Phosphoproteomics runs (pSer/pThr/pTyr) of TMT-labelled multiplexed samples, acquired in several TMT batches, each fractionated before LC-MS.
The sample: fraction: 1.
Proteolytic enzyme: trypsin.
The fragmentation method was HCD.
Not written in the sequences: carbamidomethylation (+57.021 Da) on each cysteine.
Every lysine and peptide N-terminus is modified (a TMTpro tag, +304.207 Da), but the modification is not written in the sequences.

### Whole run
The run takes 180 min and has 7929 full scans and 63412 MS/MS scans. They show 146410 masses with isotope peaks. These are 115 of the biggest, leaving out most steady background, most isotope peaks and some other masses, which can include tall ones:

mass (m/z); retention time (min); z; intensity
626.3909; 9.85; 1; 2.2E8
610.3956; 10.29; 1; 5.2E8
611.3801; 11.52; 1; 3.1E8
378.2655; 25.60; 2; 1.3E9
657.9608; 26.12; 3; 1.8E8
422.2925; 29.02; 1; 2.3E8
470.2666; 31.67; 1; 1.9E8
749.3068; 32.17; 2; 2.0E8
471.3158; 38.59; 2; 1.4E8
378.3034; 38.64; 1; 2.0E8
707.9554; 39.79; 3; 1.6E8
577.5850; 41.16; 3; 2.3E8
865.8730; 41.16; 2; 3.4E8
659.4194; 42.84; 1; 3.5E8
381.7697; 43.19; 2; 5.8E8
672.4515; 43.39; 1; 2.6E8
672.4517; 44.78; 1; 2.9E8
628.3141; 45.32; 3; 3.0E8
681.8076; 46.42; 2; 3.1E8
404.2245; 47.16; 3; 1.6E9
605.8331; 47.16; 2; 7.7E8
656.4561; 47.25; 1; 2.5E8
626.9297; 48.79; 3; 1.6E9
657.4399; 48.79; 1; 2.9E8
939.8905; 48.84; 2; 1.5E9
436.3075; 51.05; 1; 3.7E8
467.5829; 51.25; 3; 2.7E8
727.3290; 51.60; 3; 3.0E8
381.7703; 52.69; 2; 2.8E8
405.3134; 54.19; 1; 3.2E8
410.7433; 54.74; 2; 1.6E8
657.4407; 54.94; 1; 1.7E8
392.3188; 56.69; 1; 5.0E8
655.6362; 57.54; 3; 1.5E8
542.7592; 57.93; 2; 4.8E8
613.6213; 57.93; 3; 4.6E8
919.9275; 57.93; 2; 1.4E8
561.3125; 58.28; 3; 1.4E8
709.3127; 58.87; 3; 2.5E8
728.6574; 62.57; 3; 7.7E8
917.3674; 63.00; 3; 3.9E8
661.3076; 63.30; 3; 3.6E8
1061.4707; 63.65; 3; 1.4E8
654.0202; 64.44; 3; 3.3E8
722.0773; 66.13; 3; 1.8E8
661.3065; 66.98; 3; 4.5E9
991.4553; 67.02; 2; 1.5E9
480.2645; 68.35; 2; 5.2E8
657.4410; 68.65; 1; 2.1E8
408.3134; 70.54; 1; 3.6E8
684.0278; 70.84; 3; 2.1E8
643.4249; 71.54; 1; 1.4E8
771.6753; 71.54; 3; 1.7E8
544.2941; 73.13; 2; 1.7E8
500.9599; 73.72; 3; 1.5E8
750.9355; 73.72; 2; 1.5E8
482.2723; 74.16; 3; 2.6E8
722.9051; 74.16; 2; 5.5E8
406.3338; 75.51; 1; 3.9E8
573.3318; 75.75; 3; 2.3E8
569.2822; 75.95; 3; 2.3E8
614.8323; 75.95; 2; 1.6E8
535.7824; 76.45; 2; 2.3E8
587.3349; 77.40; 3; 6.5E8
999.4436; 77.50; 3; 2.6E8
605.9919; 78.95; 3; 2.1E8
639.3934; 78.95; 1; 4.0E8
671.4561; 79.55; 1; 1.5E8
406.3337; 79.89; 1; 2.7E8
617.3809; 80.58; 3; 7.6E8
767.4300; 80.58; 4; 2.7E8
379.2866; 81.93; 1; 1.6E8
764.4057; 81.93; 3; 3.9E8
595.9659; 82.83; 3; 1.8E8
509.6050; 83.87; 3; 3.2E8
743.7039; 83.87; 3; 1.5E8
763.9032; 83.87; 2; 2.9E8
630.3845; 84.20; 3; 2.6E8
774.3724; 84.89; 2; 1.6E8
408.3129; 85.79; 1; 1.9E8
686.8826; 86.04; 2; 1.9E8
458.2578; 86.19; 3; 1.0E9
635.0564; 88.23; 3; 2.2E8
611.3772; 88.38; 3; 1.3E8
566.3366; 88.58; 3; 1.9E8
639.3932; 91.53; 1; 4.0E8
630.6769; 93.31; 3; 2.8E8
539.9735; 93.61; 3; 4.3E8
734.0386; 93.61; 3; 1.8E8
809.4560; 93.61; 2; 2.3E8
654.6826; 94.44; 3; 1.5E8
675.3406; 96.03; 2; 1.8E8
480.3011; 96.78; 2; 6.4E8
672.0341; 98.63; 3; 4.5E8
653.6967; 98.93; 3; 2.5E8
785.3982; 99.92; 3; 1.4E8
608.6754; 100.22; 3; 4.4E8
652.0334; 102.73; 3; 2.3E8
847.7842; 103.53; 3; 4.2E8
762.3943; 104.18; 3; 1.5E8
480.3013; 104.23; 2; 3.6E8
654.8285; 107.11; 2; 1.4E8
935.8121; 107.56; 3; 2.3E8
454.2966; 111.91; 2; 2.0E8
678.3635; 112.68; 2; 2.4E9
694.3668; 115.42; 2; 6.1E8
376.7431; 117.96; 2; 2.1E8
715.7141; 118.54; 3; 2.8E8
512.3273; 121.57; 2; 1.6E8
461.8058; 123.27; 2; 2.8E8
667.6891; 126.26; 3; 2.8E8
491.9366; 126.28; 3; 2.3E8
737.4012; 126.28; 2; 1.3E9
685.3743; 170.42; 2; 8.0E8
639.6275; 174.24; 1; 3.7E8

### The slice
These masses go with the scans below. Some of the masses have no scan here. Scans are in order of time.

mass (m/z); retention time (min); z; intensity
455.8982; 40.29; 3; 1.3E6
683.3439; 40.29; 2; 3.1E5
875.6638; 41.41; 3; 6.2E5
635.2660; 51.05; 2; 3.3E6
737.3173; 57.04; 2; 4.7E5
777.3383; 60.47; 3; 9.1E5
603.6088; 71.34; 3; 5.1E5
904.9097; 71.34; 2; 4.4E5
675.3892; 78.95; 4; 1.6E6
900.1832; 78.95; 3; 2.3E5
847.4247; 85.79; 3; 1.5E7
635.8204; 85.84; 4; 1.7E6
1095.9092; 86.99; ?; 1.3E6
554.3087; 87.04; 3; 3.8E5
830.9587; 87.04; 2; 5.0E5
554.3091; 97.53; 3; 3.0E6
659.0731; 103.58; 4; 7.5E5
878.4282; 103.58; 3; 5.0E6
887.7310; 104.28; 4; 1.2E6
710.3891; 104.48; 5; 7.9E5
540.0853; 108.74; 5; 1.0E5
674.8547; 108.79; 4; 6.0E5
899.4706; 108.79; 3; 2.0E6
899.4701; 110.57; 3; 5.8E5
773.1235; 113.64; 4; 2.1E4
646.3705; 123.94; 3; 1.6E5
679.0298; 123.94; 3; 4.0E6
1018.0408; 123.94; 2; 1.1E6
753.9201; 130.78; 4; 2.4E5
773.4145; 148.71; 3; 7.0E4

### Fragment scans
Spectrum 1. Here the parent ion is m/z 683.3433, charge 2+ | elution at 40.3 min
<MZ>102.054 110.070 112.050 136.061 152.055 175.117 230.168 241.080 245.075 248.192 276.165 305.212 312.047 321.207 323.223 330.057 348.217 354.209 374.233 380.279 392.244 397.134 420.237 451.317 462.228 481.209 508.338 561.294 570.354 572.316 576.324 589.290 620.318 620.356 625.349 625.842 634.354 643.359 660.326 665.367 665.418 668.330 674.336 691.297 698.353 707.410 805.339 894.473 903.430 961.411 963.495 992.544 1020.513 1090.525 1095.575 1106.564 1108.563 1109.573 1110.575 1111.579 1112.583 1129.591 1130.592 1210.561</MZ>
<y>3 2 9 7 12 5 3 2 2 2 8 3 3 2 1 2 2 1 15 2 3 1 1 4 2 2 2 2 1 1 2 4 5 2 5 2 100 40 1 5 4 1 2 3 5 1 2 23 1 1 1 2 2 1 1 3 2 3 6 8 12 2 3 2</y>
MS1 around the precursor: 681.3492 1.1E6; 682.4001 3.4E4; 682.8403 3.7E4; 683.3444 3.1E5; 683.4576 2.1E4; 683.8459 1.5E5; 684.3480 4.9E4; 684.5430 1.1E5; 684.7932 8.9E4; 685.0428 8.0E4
Best candidate: S(ph)PVHVGETR
Est. probability: 0.99
Next best: none
Marked peaks:
ion	m/z
imm(E)	102.054
imm(H)	110.070
y1	175.117
y2	276.165
tag ion	305.212
b4-H3PO4++	354.209
y4	462.228
y5	561.294
b3-H3PO4	570.354
precursor-H3PO4++	634.354
b3	668.330
precursor-H2O++	674.336
y6	698.353
b4-H3PO4	707.410
y8	894.473
b7-H3PO4	992.544
b7	1090.525

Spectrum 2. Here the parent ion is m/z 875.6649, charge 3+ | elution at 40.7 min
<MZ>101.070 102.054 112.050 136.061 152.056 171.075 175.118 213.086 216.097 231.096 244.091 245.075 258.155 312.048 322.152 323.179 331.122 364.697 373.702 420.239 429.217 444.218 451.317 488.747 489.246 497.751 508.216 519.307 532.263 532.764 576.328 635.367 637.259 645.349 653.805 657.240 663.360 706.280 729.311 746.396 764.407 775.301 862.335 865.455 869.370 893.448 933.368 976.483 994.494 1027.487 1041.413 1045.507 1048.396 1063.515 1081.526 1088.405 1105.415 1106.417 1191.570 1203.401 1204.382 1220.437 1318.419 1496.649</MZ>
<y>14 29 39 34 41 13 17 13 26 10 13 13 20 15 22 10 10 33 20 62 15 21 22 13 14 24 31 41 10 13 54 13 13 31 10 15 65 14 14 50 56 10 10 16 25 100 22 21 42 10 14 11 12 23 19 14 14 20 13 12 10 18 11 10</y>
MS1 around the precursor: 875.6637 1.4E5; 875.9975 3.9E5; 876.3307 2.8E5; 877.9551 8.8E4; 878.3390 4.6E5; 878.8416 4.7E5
Best candidate: DVGSTETSQDGDASS(ph)S(ph)EGEM(ox)R
Est. probability: 0.55
Next best: DVGSTETSQDGDAS(ph)SS(ph)EGEM(ox)R, 0.40
Marked peaks for the leading candidate:
ion	m/z
imm(Q)	101.070
imm(E)	102.054
y1	175.118
int. TE-H2O	213.086
int. SQ	216.097
int. TE	231.096
int. QD	244.091
y2-CH4SO	258.155
y2	322.152
int. SQD	331.122
b1	420.239
y4-CH4SO	444.218
y4	508.216
b2	519.307
b3	576.328
a4	635.367
y5	637.259
b4-H2O	645.349
b4	663.360
y6-H3PO4	706.280
b5-H2O	746.396
b5	764.407
a6	865.455
b6	893.448
b7-H2O	976.483
b7	994.494
b8-H2O	1063.515
b8	1081.526
b9-H2O	1191.570
y11-H3PO4	1203.401
y12-H3PO4	1318.419
b12	1496.649

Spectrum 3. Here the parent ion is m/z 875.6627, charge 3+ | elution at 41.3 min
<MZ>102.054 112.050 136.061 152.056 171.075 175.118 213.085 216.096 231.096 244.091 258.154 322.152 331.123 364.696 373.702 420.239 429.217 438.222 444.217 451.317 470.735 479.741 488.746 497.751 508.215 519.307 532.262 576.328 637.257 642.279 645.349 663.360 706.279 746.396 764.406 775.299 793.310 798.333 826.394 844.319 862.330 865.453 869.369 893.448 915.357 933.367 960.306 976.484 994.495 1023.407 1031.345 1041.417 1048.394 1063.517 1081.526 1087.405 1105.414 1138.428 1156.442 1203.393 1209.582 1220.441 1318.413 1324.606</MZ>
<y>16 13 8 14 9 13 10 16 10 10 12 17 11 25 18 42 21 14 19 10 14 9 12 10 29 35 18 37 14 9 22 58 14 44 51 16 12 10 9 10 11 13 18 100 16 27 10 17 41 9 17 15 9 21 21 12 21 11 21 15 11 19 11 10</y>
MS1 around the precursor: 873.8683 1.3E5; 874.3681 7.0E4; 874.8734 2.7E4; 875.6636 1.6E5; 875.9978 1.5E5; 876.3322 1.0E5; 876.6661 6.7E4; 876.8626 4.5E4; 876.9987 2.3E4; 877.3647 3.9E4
Best candidate: DVGSTETSQDGDAS(ph)SS(ph)EGEM(ox)R
Est. probability: 0.90
Next best: none
Marked peaks:
ion	m/z
imm(E)	102.054
y1	175.118
int. TE-H2O	213.085
int. SQ	216.096
int. TE	231.096
int. QD	244.091
y2-CH4SO	258.154
y2	322.152
int. SQD	331.123
b1	420.239
y4-CH4SO	444.217
y4	508.215
b2	519.307
b3	576.328
y5	637.257
b4-H2O	645.349
b4	663.360
y6-H3PO4	706.279
b5-H2O	746.396
b5	764.406
y7-H3PO4	793.310
a6	865.453
b6	893.448
y8-H3PO4	960.306
b7-H2O	976.484
b7	994.495
y9-H3PO4	1031.345
b8-H2O	1063.517
b8	1081.526
y11-H3PO4	1203.393
b9	1209.582
y12-H3PO4	1318.413
b10	1324.606

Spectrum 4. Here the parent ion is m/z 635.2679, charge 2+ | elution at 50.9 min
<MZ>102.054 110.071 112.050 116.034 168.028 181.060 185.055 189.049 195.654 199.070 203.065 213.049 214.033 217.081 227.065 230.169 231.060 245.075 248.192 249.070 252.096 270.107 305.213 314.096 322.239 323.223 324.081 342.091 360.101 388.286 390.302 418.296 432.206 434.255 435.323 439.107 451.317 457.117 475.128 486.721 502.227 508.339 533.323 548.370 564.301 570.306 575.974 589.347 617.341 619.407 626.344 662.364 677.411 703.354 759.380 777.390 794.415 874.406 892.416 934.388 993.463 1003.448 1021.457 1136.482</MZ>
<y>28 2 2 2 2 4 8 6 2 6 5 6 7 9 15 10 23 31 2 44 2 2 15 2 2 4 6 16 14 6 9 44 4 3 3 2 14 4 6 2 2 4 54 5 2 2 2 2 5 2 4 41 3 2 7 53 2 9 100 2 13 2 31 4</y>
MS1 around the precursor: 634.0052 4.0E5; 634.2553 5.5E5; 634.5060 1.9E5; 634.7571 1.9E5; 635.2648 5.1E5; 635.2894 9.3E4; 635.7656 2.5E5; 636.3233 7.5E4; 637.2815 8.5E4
Best candidate: LDEDDEDD
Est. probability: 0.99
Next best: none
Marked peaks:
ion	m/z
imm(E)	102.054
y1-H2O	116.034
int. DE-CO	217.081
int. DE-H2O	227.065
y2-H2O	231.060
int. DE	245.075
y2	249.070
tag ion	305.213
y3-H2O	360.101
a1	390.302
b1	418.296
y4-H2O	475.128
b2	533.323
b3	662.364
b4-H2O	759.380
b4	777.390
b5-H2O	874.406
b5	892.416
a6	993.463
b6-H2O	1003.448
b6	1021.457
b7	1136.482

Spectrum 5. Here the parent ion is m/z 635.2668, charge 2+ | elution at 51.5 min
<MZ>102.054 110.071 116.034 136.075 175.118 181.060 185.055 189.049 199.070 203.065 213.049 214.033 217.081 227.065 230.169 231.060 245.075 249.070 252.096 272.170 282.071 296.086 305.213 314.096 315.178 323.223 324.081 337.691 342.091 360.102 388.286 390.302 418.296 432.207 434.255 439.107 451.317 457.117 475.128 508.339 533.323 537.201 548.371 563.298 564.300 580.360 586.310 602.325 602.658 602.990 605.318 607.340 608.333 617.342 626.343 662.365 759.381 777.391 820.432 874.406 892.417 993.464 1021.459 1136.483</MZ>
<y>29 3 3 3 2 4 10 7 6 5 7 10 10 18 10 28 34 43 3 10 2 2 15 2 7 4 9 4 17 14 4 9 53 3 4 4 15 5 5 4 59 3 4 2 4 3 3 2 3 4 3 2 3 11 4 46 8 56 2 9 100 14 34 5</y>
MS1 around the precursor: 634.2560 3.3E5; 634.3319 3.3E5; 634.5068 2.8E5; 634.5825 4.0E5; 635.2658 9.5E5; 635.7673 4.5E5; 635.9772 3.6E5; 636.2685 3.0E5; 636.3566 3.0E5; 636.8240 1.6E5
Same precursor as scan 4. The peaks in common include scan 4's b1, b2, b3, b4, b5, b6, b7 and y2.
Best candidate: LDEDDEDD
Est. probability: 0.99
Next best: none
Marked peaks:
ion	m/z
imm(E)	102.054
y1-H2O	116.034
int. DE-CO	217.081
int. DE-H2O	227.065
y2-H2O	231.060
int. DE	245.075
y2	249.070
tag ion	305.213
y3-H2O	360.102
a1	390.302
b1	418.296
y4-H2O	475.128
b2	533.323
b3	662.365
b4-H2O	759.381
b4	777.391
b5-H2O	874.406
b5	892.417
a6	993.464
b6	1021.459
b7	1136.483

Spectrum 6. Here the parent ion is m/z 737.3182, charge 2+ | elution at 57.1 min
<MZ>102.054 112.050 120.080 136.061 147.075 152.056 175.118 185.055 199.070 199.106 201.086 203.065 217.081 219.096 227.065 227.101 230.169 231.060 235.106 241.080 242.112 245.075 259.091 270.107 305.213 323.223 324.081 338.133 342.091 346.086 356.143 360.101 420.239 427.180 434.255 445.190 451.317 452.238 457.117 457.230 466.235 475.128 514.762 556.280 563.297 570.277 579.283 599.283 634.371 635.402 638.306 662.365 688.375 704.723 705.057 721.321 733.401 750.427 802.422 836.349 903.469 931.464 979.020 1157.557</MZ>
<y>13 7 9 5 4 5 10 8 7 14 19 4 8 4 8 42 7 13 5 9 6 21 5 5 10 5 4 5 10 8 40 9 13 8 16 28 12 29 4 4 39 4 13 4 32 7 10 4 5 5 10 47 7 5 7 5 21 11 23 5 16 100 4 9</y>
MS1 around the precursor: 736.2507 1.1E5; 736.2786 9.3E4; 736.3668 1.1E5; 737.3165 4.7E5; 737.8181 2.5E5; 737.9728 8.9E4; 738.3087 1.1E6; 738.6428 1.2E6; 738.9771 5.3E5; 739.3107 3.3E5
Best candidate: EEVAS(ph)EPEEA
Est. probability: 0.99
Next best: none
Marked peaks:
ion	m/z
imm(E)	102.054
y2-H2O	201.086
y2	219.096
tag ion	305.213
int. EPE-H2O	338.133
int. EPE	356.143
y4-H2O	427.180
b1	434.255
y4	445.190
b2	563.297
a3	634.371
b3	662.365
b4	733.401
b5-H3PO4	802.422
b6-H3PO4	931.464
b8-H3PO4	1157.557

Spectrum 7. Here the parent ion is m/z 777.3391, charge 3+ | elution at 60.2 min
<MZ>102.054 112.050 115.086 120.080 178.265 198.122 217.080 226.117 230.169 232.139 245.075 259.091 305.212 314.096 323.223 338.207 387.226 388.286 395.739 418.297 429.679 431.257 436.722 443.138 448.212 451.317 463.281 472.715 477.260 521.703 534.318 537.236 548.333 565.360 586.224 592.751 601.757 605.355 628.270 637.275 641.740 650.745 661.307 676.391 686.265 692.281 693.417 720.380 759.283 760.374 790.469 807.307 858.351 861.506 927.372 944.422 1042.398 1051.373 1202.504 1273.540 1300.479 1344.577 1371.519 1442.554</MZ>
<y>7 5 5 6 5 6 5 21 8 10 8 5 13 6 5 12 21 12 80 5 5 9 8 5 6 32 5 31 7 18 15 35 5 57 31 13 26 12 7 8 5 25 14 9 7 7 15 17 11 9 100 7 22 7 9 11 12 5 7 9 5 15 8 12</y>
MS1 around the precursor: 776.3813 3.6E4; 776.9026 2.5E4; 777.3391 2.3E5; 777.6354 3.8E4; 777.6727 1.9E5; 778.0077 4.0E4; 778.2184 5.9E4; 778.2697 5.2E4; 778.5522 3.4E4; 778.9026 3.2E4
Best candidate: GDS(ph)DVS(ph)DEEAAPQNK
Est. probability: 0.95
Next best: none
Marked peaks:
ion	m/z
imm(E)	102.054
int. PQ-CO	198.122
int. DE-CO	217.080
int. PQ	226.117
int. DE	245.075
int. EE	259.091
tag ion	305.212
y4-NH3++	387.226
y4++	395.739
y5++	431.257
y1	451.317
b2	477.260
y2-NH3	548.333
y2	565.360
b4-H3PO4	661.307
y3-NH3	676.391
y3	693.417
b4	759.283
b5-H3PO4	760.374
y4	790.469
b5	858.351
y5	861.506
y13++	927.372
b7-H3PO4	1042.398
b9-H3PO4	1300.479
b10-H3PO4	1371.519
b11-H3PO4	1442.554

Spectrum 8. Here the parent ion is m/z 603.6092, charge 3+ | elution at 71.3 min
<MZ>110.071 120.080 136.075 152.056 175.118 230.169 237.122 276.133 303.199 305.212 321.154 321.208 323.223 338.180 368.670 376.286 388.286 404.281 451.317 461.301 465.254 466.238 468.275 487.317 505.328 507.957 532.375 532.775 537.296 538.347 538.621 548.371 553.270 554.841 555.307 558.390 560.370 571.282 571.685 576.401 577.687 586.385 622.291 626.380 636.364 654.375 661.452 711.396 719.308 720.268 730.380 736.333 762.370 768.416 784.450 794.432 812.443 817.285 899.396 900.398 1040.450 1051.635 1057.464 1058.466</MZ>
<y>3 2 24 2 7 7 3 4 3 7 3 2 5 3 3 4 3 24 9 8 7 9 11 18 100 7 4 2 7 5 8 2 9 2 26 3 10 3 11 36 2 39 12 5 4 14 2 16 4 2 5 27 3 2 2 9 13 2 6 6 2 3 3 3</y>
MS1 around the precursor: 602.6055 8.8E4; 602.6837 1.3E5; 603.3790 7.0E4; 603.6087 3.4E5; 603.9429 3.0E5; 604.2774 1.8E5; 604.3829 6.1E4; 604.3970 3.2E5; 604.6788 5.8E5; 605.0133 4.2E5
Best candidate: YSVGTYNS(ph)SGAYR
Est. probability: 0.98
Next best: none
Marked peaks:
ion	m/z
imm(Y)	136.075
y1	175.118
tag ion	305.212
y2-NH3	321.154
y2	338.180
y7-H3PO4++	368.670
y4	466.238
b1	468.275
b2-H2O	537.296
y5	553.270
b2	555.307
y6-H3PO4	622.291
a3	626.380
b3-H2O	636.364
b3	654.375
b4	711.396
y6	720.268
y7-H3PO4	736.333
a5	784.450
b5-H2O	794.432
b5	812.443
y7-NH3	817.285
y8-H3PO4	899.396
y8-H3PO4 iso1	900.398
y10-H3PO4	1057.464
y10-H3PO4 iso1	1058.466

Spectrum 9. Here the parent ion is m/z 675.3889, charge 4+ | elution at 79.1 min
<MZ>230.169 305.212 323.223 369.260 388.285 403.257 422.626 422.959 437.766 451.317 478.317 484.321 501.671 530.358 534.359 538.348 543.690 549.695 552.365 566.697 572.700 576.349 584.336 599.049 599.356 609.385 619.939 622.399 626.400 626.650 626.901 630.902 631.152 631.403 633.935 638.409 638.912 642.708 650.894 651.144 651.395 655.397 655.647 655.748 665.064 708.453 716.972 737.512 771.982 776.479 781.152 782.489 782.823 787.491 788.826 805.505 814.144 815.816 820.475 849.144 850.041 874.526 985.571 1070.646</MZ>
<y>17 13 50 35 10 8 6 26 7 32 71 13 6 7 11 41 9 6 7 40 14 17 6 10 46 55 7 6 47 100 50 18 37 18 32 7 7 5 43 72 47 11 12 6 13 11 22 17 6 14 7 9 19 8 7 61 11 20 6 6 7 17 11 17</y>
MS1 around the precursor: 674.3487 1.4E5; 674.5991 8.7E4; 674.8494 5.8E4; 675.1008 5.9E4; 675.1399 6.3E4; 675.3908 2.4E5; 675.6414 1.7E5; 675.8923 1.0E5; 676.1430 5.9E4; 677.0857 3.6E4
Best candidate: KPKPS(ph)PVS(ph)PVASK
Est. probability: 0.98
Next best: none
Marked peaks:
ion	m/z
tag ion	305.212
b1++	369.260
y5++	403.257
b3+++	422.959
y6-H3PO4++	437.766
y1	451.317
y2	538.348
b7+++	576.349
y3	609.385
b3++	633.935
precursor-H3PO4++++	650.894
precursor-H3PO4++++ iso1	651.144
precursor-H3PO4++++ iso2	651.395
y4	708.453
b5-H3PO4++	716.972
b1	737.512
y5-H2O	787.491
y5	805.505
y6-H3PO4	874.526
y8-H3PO4	1070.646

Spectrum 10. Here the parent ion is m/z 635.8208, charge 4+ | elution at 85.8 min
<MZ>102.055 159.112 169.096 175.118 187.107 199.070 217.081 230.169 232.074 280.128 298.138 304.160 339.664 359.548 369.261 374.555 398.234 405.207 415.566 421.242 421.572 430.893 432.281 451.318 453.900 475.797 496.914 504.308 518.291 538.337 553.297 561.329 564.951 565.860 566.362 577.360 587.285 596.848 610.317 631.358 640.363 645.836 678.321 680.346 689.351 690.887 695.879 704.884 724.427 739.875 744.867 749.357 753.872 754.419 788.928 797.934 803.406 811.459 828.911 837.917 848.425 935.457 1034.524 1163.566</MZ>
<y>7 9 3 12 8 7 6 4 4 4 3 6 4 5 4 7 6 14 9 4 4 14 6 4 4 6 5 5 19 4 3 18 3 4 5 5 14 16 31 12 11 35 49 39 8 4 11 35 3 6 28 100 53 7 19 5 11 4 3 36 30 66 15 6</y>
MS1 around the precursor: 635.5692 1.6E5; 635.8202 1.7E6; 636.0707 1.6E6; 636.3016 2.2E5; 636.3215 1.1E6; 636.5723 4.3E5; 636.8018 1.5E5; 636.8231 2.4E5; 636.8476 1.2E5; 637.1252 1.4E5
Best candidate: KGS(ph)SGNASEVSVACLTER
Est. probability: 0.90
Next best: KGSS(ph)GNASEVSVACLTER, 0.05
Marked peaks for the leading candidate:
ion	m/z
imm(E)	102.055
int. VS-CO	159.112
int. VS-H2O	169.096
y1	175.118
int. VS	187.107
int. SE-H2O	199.070
int. SE	217.081
int. AC	232.074
y2	304.160
y5++	339.664
b1++	369.261
y3	405.207
b3-H3PO4++	432.281
b4-H3PO4++	475.797
b5-H3PO4++	504.308
y4	518.291
b5++	553.297
b6-H3PO4++	561.329
b7-H3PO4++	596.848
b6++	610.317
b8-H3PO4++	640.363
b7++	645.836
y5	678.321
b8-H2O++	680.346
b8++	689.351
b9-H3PO4++	704.884
b9-H2O++	744.867
y6	749.357
b9++	753.872
b10-H3PO4++	754.419
b11-H3PO4++	797.934
b10++	803.406
b11-H2O++	837.917
y7	848.425
y8	935.457
y9	1034.524
y10	1163.566

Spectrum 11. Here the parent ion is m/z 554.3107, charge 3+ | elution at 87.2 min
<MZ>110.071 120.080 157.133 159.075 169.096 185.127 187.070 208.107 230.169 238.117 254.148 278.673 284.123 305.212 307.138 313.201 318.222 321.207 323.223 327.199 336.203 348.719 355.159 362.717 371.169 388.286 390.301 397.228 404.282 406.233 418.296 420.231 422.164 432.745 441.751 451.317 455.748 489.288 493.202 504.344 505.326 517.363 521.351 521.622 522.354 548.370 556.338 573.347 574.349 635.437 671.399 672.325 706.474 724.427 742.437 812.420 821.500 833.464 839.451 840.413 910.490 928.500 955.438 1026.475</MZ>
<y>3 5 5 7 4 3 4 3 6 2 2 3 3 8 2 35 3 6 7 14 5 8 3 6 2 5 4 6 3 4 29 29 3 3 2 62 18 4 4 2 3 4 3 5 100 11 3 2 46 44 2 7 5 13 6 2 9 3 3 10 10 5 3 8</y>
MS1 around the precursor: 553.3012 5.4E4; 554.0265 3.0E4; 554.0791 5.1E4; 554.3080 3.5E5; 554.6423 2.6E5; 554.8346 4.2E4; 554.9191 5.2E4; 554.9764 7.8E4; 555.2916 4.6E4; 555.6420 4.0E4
Best candidate: LSS(ph)PADAIAK
Est. probability: 0.90
Next best: LS(ph)SPADAIAK, 0.05
Marked peaks for the leading candidate:
ion	m/z
int. AI-CO	157.133
int. AD-CO	159.075
int. PA	169.096
int. AI	185.127
int. AD	187.070
int. PAD	284.123
tag ion	305.212
y3++	318.222
int. PADA	355.159
a1	390.301
b1	418.296
y1	451.317
y2-H2O	504.344
b2	505.326
y2	522.354
b3-H3PO4	574.349
y3	635.437
b4-H3PO4	671.399
b3	672.325
y4	706.474
b5-H3PO4	742.437
a5	812.420
y5	821.500
b5	840.413
b7-H3PO4	928.500
b6	955.438
b7	1026.475

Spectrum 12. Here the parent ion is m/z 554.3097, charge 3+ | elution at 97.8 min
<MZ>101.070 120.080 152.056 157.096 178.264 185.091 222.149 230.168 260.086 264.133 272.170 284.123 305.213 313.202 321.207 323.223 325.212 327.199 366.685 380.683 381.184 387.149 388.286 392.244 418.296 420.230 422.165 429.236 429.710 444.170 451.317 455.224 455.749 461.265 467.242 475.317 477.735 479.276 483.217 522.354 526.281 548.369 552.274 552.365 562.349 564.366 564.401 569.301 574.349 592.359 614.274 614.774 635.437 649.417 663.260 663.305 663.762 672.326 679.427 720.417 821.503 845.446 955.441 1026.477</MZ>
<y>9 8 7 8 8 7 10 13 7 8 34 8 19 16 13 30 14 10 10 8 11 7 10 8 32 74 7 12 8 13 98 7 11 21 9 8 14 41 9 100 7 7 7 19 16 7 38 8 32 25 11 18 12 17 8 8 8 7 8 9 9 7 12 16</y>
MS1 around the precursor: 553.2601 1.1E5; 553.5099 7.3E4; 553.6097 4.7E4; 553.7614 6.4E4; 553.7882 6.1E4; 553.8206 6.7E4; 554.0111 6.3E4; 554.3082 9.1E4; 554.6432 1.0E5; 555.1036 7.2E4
The same precursor as scan 11, but 11 min later. Recurring here: that scan's b1, b3, b6, b7, y1, y2, y3 and y5.
Best candidate: LSS(ph)PADAIAK
Est. probability: 0.70
Next best: LS(ph)SPADAIAK, 0.20
Marked peaks for the leading candidate:
ion	m/z
int. PAD	284.123
tag ion	305.213
b1	418.296
y1	451.317
y2	522.354
b3-H3PO4	574.349
y3	635.437
b3	672.326
y5	821.503
b6	955.441
b7	1026.477

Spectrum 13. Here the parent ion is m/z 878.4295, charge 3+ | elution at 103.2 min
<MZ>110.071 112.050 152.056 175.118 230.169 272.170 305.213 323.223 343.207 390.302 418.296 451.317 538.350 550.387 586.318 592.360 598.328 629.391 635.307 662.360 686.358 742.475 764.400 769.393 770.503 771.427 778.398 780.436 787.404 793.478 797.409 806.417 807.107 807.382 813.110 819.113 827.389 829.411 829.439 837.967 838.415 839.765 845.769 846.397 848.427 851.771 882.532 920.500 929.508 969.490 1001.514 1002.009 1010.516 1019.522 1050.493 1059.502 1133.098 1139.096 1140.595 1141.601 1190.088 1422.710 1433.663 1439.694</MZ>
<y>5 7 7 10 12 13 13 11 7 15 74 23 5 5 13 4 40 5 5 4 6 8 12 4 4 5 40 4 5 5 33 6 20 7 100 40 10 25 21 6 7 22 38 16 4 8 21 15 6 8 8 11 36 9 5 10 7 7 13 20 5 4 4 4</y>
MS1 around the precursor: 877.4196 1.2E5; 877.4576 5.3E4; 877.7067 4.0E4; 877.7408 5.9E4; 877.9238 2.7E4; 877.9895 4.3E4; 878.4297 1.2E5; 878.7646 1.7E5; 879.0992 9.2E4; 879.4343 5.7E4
Best candidate: LPNLAS(ph)PSAEGPPRPS(ph)PGTAPR
Est. probability: 0.95
Next best: none
Marked peaks:
ion	m/z
y1	175.118
y2	272.170
tag ion	305.213
y3	343.207
a1	390.302
b1	418.296
y12-H3PO4++	586.318
y6	598.328
b3	629.391
y12++	635.307
y14-H3PO4++	686.358
b4	742.475
y8-H3PO4	764.400
y16-H3PO4++	778.398
y16++	827.389
precursor-H3PO4+++	845.769
b6-H3PO4	882.532
y9-H3PO4	920.500
b16-H3PO4++	969.490
y21-H3PO4++	1059.502

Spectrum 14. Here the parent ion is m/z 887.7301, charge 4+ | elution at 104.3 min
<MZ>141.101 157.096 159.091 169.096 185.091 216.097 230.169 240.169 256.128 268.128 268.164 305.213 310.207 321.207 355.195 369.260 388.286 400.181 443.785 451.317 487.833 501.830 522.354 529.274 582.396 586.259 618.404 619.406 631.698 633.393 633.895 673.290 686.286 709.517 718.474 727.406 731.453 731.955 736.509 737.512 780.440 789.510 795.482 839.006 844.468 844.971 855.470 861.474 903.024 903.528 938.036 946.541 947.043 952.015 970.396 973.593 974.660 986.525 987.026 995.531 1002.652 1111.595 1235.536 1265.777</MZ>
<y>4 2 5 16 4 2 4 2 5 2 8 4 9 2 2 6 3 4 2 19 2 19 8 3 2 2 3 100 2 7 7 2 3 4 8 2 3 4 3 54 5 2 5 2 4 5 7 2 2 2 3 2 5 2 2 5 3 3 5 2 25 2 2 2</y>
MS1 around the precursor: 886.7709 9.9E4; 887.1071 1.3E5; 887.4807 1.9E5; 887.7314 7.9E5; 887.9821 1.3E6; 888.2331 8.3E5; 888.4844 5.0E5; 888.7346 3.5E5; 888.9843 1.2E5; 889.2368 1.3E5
Best candidate: KPPAPPS(ph)PVQSQSPSTNWSPAVPAK
Est. probability: 0.95
Next best: none
Marked peaks:
ion	m/z
int. PA-CO	141.101
int. SP-CO	157.096
imm(W)	159.091
int. PA	169.096
int. SP	185.091
int. QS	216.097
int. SPA	256.128
int. PAV	268.164
tag ion	305.213
y3++	310.207
int. SPAV	355.195
b1++	369.260
int. SQSP	400.181
y6++	443.785
y1	451.317
b4++	501.830
y2	522.354
int. PSTNW	586.259
y3	619.406
b7-H3PO4++	633.393
b7-H3PO4++ iso1	633.895
int. PSTNWS	673.290
int. PPS(ph)PVQ	686.286
a1	709.517
y4	718.474
b9-H3PO4++	731.453
b9-H3PO4++ iso1	731.955
b1	737.512
b9++	780.440
y5	789.510
b10-H3PO4++	795.482
b11-H3PO4++	839.006
b10++	844.468
b10++ iso1	844.971
b12-H3PO4++	903.024
b12-H3PO4++ iso1	903.528
b13-H3PO4++	946.541
b13-H3PO4++ iso1	947.043
b12++	952.015
y7	973.593
a4	974.660
b13-H2O++	986.525
b13-NH3++	987.026
b13++	995.531
b4	1002.652
b7-H3PO4	1265.777

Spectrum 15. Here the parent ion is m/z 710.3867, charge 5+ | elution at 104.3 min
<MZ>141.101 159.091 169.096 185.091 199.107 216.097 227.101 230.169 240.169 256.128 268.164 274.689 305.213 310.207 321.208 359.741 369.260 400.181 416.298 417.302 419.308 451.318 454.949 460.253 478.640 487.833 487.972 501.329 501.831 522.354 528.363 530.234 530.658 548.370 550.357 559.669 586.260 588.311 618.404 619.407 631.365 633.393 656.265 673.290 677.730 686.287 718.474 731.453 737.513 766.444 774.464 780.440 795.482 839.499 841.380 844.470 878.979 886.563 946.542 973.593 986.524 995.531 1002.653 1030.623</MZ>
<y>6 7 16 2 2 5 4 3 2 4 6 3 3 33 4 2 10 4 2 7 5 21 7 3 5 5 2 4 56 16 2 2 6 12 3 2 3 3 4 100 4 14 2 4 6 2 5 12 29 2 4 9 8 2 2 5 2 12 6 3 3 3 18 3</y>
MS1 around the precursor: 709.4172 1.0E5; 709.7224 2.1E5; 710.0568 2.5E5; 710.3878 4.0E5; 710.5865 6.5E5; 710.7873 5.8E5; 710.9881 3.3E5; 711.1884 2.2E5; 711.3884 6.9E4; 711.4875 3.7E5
Same neutral mass as scan 14, in a different charge state and at about the same time. Shared peaks include that scan's b10++, b13++, y1, y2, y3, y3++, y4 and y7.
Best candidate: KPPAPPS(ph)PVQSQSPSTNWSPAVPAK
Est. probability: 0.98
Next best: none
Marked peaks:
ion	m/z
int. PA-CO	141.101
imm(W)	159.091
int. PA	169.096
int. SP	185.091
int. QS	216.097
int. SPA	256.128
int. PAV	268.164
tag ion	305.213
y3++	310.207
y4++	359.741
b1++	369.260
int. SQSP	400.181
y1	451.318
int. PPAPP	460.253
b4++	501.831
y2	522.354
b5++	550.357
int. PSTNW	586.260
y3	619.407
b7-H3PO4++	633.393
int. PSTNWS	673.290
int. PPS(ph)PVQ	686.287
y4	718.474
b9-H3PO4++	731.453
b1	737.513
b9++	780.440
b10-H3PO4++	795.482
b10++	844.470
b11-H2O++	878.979
y6	886.563
b13-H3PO4++	946.542
y7	973.593
b13-H2O++	986.524
b13++	995.531
b4	1002.653

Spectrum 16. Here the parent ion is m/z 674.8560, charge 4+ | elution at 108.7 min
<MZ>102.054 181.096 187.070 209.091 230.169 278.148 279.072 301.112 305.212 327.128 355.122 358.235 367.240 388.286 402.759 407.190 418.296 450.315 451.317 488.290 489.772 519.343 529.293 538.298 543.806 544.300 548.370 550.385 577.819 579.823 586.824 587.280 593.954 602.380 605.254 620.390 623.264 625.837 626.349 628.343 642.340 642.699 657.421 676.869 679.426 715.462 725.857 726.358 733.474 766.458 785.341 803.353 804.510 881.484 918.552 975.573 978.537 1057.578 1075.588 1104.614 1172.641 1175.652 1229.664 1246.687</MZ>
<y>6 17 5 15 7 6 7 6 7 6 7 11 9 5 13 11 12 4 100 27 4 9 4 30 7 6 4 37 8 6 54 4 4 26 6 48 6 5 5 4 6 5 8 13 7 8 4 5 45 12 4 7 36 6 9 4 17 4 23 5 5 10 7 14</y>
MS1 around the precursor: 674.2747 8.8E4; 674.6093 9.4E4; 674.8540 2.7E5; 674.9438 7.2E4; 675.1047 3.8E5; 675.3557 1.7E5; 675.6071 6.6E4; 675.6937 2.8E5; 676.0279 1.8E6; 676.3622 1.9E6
Best candidate: LTTLANGEAAPT(ph)PPPDSEVK
Est. probability: 0.99
Next best: none
Marked peaks:
ion	m/z
imm(E)	102.054
int. GE	187.070
int. PT(ph)	279.072
int. NGE	301.112
tag ion	305.212
int. PPPD	407.190
b1	418.296
y1	451.317
y6++	489.772
b2	519.343
y7-H2O++	529.293
y7++	538.298
y2	550.385
y8-H2O++	577.819
y8++	586.824
b3-H2O	602.380
b3	620.390
int. PPPDSE	623.264
y9-H3PO4++	628.343
y10-H3PO4++	676.869
y3	679.426
b4-H2O	715.462
y10++	725.857
y10++ iso1	726.358
b4	733.474
y4	766.458
b5	804.510
y5	881.484
b6	918.552
b7	975.573
y6	978.537
y7-H2O	1057.578
y7	1075.588
b8	1104.614
y8	1172.641
b9	1175.652
b10-NH3	1229.664
b10	1246.687

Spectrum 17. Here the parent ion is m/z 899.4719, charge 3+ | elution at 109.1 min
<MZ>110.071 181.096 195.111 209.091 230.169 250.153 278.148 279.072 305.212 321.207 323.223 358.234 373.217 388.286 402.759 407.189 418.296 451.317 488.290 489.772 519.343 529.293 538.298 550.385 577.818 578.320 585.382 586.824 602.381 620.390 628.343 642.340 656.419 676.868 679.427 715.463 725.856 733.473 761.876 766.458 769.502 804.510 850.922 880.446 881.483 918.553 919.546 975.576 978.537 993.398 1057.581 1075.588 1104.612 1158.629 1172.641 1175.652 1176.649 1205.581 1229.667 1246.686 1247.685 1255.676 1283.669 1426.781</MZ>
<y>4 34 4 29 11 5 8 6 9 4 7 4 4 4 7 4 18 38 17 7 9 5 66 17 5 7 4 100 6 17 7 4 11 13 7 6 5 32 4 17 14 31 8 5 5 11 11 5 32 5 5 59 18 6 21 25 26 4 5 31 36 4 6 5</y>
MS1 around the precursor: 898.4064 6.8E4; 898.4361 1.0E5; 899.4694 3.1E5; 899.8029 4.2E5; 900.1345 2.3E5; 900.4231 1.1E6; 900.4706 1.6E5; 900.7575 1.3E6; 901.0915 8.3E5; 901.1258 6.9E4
Same neutral mass as scan 16, in a different charge state and at about the same time. Recurring here: scan 16's y5, y6, y6++, y7, y7++, y8, y8++ and y10++.
Best candidate: LTTLANGEAAPT(ph)PPPDSEVK
Est. probability: 0.99
Next best: none
Marked peaks:
ion	m/z
int. PP	195.111
int. PT(ph)	279.072
tag ion	305.212
int. PPPD	407.189
b1	418.296
y1	451.317
y6++	489.772
b2	519.343
y7-H2O++	529.293
y7++	538.298
y2	550.385
y8-H2O++	577.818
y8-H2O++ iso1	578.320
y8++	586.824
b3-H2O	602.381
b3	620.390
y9-H3PO4++	628.343
y10-H3PO4++	676.868
y3	679.427
b4-H2O	715.463
y10++	725.856
b4	733.473
y4	766.458
b5	804.510
y5	881.483
b6	918.553
b7	975.576
y6	978.537
y7-H2O	1057.581
y7	1075.588
b8	1104.612
b9-NH3	1158.629
y8	1172.641
b9	1175.652
b9 iso1	1176.649
b10-NH3	1229.667
b10	1246.686
b10 iso1	1247.685
y9-H3PO4	1255.676
b12-H3PO4	1426.781

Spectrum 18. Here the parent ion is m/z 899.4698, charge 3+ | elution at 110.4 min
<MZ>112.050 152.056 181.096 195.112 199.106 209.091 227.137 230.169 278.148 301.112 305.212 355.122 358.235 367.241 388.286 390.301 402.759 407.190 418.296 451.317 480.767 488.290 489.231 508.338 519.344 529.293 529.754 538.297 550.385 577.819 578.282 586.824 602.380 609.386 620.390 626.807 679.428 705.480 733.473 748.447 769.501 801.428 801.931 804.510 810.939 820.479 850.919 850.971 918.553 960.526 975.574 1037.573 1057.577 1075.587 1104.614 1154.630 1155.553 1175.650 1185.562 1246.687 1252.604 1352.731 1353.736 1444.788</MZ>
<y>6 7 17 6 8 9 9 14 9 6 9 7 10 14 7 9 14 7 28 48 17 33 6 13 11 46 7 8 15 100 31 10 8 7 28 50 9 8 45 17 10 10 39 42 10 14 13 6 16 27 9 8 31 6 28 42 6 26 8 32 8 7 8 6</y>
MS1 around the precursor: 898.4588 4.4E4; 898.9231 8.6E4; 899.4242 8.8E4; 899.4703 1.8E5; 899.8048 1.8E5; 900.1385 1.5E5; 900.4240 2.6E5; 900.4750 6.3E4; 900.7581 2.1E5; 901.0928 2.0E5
Same precursor as scan 17. A modification may sit on another residue here, which would move the fragments between the two sites. Shared peaks include scan 17's b6, b7, b8, b9, b10, y1, y2 and y3.
Best candidate: LTTLANGEAAPTPPPDS(ph)EVK
Est. probability: 0.99
Next best: none
Marked peaks:
ion	m/z
int. PT-H2O	181.096
int. PP	195.112
int. PT	199.106
int. NGE	301.112
tag ion	305.212
a1	390.301
int. PPPD	407.190
b1	418.296
y1	451.317
y6-H3PO4++	480.767
b2	519.344
y7-H3PO4++	529.293
y6++	529.754
y2	550.385
y8-H3PO4++	577.819
y7++	578.282
b3-H2O	602.380
b3	620.390
y8++	626.807
y3	679.428
a4	705.480
b4	733.473
y4-H3PO4	748.447
b5	804.510
b6	918.553
y6-H3PO4	960.526
b7	975.574
y7-H3PO4	1057.577
b8	1104.614
y8-H3PO4	1154.630
y7	1155.553
b9	1175.650
b10	1246.687
y8	1252.604
y10-H3PO4	1352.731
y10-H3PO4 iso1	1353.736
b12	1444.788

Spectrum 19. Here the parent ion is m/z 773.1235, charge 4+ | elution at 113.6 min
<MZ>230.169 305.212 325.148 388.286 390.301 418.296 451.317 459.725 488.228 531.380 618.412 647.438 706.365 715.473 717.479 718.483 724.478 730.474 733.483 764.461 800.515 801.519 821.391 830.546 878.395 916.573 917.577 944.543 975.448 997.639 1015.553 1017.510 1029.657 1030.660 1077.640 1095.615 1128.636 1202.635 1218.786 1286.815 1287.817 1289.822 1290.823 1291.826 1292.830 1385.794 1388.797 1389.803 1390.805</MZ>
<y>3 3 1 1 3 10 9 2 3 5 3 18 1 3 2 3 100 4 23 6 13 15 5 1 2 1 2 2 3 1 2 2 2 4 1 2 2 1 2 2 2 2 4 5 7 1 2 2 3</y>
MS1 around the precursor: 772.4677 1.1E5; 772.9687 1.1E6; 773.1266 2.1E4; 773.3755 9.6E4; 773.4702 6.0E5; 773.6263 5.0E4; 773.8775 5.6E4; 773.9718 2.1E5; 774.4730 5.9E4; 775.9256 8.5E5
Best candidate: AGSGEDPVLAPSGTPPPS(ph)IPPDETFGGR
Est. probability: 0.30
Next best: AGSGEDPVLAPSGT(ph)PPPSIPPDETFGGR, 0.25; AGSGEDPVLAPS(ph)GTPPPSIPPDETFGGR, 0.05
Marked peaks for the leading candidate:
ion	m/z
tag ion	305.212
y6-NH3++	325.148
y9++	488.228
b5	706.365
b6	821.391
y8	878.395
y9	975.448
b8	1017.510

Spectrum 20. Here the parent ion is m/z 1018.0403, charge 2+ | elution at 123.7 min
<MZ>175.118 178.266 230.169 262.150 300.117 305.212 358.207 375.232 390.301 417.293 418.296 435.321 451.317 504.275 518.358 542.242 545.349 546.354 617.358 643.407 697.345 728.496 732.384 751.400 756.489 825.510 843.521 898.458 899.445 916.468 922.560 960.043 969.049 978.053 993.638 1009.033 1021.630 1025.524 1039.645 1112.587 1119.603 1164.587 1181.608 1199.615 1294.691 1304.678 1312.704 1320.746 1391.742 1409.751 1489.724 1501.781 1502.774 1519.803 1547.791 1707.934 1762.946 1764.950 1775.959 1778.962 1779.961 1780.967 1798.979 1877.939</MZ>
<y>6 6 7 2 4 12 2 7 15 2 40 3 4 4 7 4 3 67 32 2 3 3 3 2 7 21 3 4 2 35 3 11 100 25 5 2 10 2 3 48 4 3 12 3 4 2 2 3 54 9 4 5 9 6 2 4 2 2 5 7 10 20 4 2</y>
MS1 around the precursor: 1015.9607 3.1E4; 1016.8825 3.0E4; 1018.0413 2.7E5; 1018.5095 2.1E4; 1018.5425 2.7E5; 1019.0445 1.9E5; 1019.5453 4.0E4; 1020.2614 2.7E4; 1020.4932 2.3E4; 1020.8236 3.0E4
Best candidate: LQPLS(ph)PVPSDIEISR
Est. probability: 0.99
Next best: none
Marked peaks:
ion	m/z
y1	175.118
y2	262.150
int. PSD	300.117
tag ion	305.212
y3-NH3	358.207
y3	375.232
a1	390.301
b1	418.296
y4	504.275
a2	518.358
int. PSDIE	542.242
b2	546.354
y5	617.358
b3	643.407
a4	728.496
y6	732.384
b4	756.489
b5-H3PO4	825.510
y8-H2O	898.458
y8-NH3	899.445
y8	916.468
b6-H3PO4	922.560
precursor-H3PO4++	969.049
precursor-H2O++	1009.033
b7-H3PO4	1021.630
y10	1112.587
b7	1119.603
y11-H3PO4	1181.608
y12-H3PO4	1294.691
b10-H3PO4	1320.746
y13-H3PO4	1391.742
y13	1489.724
y14-H3PO4	1519.803

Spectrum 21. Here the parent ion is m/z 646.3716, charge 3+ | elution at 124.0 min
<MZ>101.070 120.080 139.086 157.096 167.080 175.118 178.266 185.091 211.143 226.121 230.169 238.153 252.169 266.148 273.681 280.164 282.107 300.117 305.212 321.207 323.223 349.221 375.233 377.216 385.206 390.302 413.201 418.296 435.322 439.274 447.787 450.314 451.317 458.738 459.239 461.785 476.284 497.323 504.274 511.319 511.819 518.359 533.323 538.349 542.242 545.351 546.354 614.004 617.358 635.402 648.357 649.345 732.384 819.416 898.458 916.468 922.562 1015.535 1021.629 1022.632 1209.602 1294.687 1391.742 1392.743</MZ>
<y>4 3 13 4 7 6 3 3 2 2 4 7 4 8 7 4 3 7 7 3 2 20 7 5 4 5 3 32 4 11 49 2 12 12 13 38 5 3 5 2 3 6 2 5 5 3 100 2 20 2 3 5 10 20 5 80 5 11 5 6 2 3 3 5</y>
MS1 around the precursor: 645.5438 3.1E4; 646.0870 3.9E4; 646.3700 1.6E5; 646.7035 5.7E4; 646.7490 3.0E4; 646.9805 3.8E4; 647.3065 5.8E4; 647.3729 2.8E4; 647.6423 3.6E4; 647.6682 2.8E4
Compared with scan 20, this peptide measures about 97.97 Da lighter. Shared peaks include that scan's b1, b2, y1, y3, y4, y5, y6 and y8. Shifted by that mass: scan 20's b7 to 1021.629, y13 to 1391.742.
Best candidate: LQPLS(-h2o)PVPSDIEISR
Est. probability: 0.85
Next best: none
Marked peaks:
ion	m/z
imm(Q)	101.070
int. S(-h2o)P-CO	139.086
int. PS-CO	157.096
int. S(-h2o)P	167.080
y1	175.118
int. PS	185.091
int. PL	211.143
int. S(-h2o)PV	266.148
int. PLS(-h2o)	280.164
int. PSD-H2O	282.107
int. PSD	300.117
tag ion	305.212
y3	375.233
int. PLS(-h2o)P	377.216
a1	390.302
int. PSDI	413.201
b1	418.296
y8++	458.738
y8++ iso1	459.239
int. PLS(-h2o)PV	476.284
y4	504.274
a2	518.359
int. PSDIE	542.242
b2	546.354
y5	617.358
y6	732.384
y7	819.416
y8-H2O	898.458
y8	916.468
b6	922.562
y9	1015.535
b7	1021.629
b7 iso1	1022.632
y12	1294.687
y13	1391.742
y13 iso1	1392.743

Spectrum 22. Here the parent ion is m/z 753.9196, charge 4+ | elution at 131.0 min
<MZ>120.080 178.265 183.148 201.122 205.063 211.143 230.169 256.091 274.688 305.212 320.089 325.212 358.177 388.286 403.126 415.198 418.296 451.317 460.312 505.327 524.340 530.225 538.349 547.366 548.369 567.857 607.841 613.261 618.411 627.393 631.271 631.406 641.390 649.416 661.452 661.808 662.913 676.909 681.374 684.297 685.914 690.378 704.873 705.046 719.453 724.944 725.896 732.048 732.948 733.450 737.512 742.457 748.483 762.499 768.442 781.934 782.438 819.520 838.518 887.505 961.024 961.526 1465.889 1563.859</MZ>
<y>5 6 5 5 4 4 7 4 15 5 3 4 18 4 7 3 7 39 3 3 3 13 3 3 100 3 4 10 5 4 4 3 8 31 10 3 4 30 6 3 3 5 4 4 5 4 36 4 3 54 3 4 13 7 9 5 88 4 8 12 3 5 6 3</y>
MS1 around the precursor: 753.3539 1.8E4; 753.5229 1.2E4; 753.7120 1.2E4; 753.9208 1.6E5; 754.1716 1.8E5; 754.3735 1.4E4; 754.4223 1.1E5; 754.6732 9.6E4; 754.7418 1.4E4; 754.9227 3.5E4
Best candidate: KLS(ph)QSFALPIM(ox)GDTAVTPK
Est. probability: 0.95
Next best: none
Marked peaks:
ion	m/z
imm(F)	120.080
int. LP-CO	183.148
int. VT	201.122
int. M(ox)G	205.063
int. LP	211.143
y2++	274.688
tag ion	305.212
int. M(ox)GD	320.089
y3++	325.212
int. PIM(ox)	358.177
int. PIM(ox)G	415.198
y1	451.317
b3-H3PO4++	460.312
b4-H3PO4++	524.340
int. PIM(ox)GD	530.225
y2	548.369
b5-H3PO4++	567.857
b5-H2O++	607.841
int. PIM(ox)GDT	631.271
y3-H2O	631.406
b6-H3PO4++	641.390
y3	649.416
b7-H3PO4++	676.909
b6-H2O++	681.374
b6++	690.378
b7++	725.896
b8-H3PO4++	733.450
b1	737.512
y4	748.483
y12++	781.934
b8++	782.438
y5	819.520
b10-H3PO4++	838.518
b10++	887.505
b11++	961.024
b11++ iso1	961.526
b8-H3PO4	1465.889
b8	1563.859

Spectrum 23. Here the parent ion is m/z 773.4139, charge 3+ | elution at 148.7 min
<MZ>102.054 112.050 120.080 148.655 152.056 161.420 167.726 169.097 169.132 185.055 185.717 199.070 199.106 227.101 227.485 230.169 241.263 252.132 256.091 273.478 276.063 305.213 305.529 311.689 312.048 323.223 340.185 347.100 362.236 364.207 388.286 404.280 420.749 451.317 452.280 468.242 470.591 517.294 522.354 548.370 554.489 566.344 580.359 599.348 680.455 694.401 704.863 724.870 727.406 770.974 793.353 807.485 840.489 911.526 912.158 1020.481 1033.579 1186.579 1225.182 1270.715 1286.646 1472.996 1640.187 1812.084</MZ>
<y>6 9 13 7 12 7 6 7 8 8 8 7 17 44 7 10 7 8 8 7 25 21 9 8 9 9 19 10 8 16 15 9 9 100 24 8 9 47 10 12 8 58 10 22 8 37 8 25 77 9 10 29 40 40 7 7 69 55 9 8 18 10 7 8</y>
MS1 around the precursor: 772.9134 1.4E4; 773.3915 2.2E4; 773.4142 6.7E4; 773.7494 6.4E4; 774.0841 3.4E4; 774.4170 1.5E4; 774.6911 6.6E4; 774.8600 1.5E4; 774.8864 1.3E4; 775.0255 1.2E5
Best candidate: FFQLACDVPELQDK
Est. probability: 0.99
Next best: none
Marked peaks:
ion	m/z
imm(E)	102.054
imm(F)	120.080
int. PE-CO	199.106
int. PE	227.101
int. CD	276.063
tag ion	305.213
int. PEL	340.185
int. ACD	347.100
y1	451.317
b1	452.280
int. PELQ	468.242
y6++	517.294
y2	566.344
b2	599.348
y3	694.401
b3	727.406
y4	807.485
b4	840.489
b5	911.526
y6	1033.579
b7	1186.579

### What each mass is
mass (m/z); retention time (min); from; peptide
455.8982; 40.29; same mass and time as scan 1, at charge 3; S(ph)PVHVGETR
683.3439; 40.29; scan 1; S(ph)PVHVGETR
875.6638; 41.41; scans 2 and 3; DVGSTETSQDGDAS(ph)SS(ph)EGEM(ox)R
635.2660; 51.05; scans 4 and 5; LDEDDEDD
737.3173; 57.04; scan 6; EEVAS(ph)EPEEA
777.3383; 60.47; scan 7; GDS(ph)DVS(ph)DEEAAPQNK
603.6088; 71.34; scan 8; YSVGTYNS(ph)SGAYR
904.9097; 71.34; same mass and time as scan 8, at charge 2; YSVGTYNS(ph)SGAYR
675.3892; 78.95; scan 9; KPKPS(ph)PVS(ph)PVASK
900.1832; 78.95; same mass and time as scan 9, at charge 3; KPKPS(ph)PVS(ph)PVASK
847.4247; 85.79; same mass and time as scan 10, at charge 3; KGS(ph)SGNASEVSVACLTER (site uncertain)
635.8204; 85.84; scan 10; KGS(ph)SGNASEVSVACLTER (site uncertain)
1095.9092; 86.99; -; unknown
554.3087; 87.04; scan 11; LSS(ph)PADAIAK (site uncertain)
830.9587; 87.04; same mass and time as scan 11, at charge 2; LSS(ph)PADAIAK (site uncertain)
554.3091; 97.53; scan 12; LSS(ph)PADAIAK (site uncertain)
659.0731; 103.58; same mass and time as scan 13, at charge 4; LPNLAS(ph)PSAEGPPRPS(ph)PGTAPR
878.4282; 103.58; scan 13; LPNLAS(ph)PSAEGPPRPS(ph)PGTAPR
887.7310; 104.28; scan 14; KPPAPPS(ph)PVQSQSPSTNWSPAVPAK
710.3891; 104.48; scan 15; KPPAPPS(ph)PVQSQSPSTNWSPAVPAK
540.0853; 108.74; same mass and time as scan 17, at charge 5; LTTLANGEAAPT(ph)PPPDSEVK
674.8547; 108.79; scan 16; LTTLANGEAAPT(ph)PPPDSEVK
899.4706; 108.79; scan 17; LTTLANGEAAPT(ph)PPPDSEVK
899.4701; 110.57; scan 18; LTTLANGEAAPTPPPDS(ph)EVK
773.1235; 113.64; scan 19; AGSGEDPVLAPSGTPPPS(ph)IPPDETFGGR (only a guess)
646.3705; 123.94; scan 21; LQPLS(-h2o)PVPSDIEISR
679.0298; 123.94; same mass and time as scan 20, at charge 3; LQPLS(ph)PVPSDIEISR
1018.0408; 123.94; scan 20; LQPLS(ph)PVPSDIEISR
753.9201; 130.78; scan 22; KLS(ph)QSFALPIM(ox)GDTAVTPK
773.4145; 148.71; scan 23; FFQLACDVPELQDK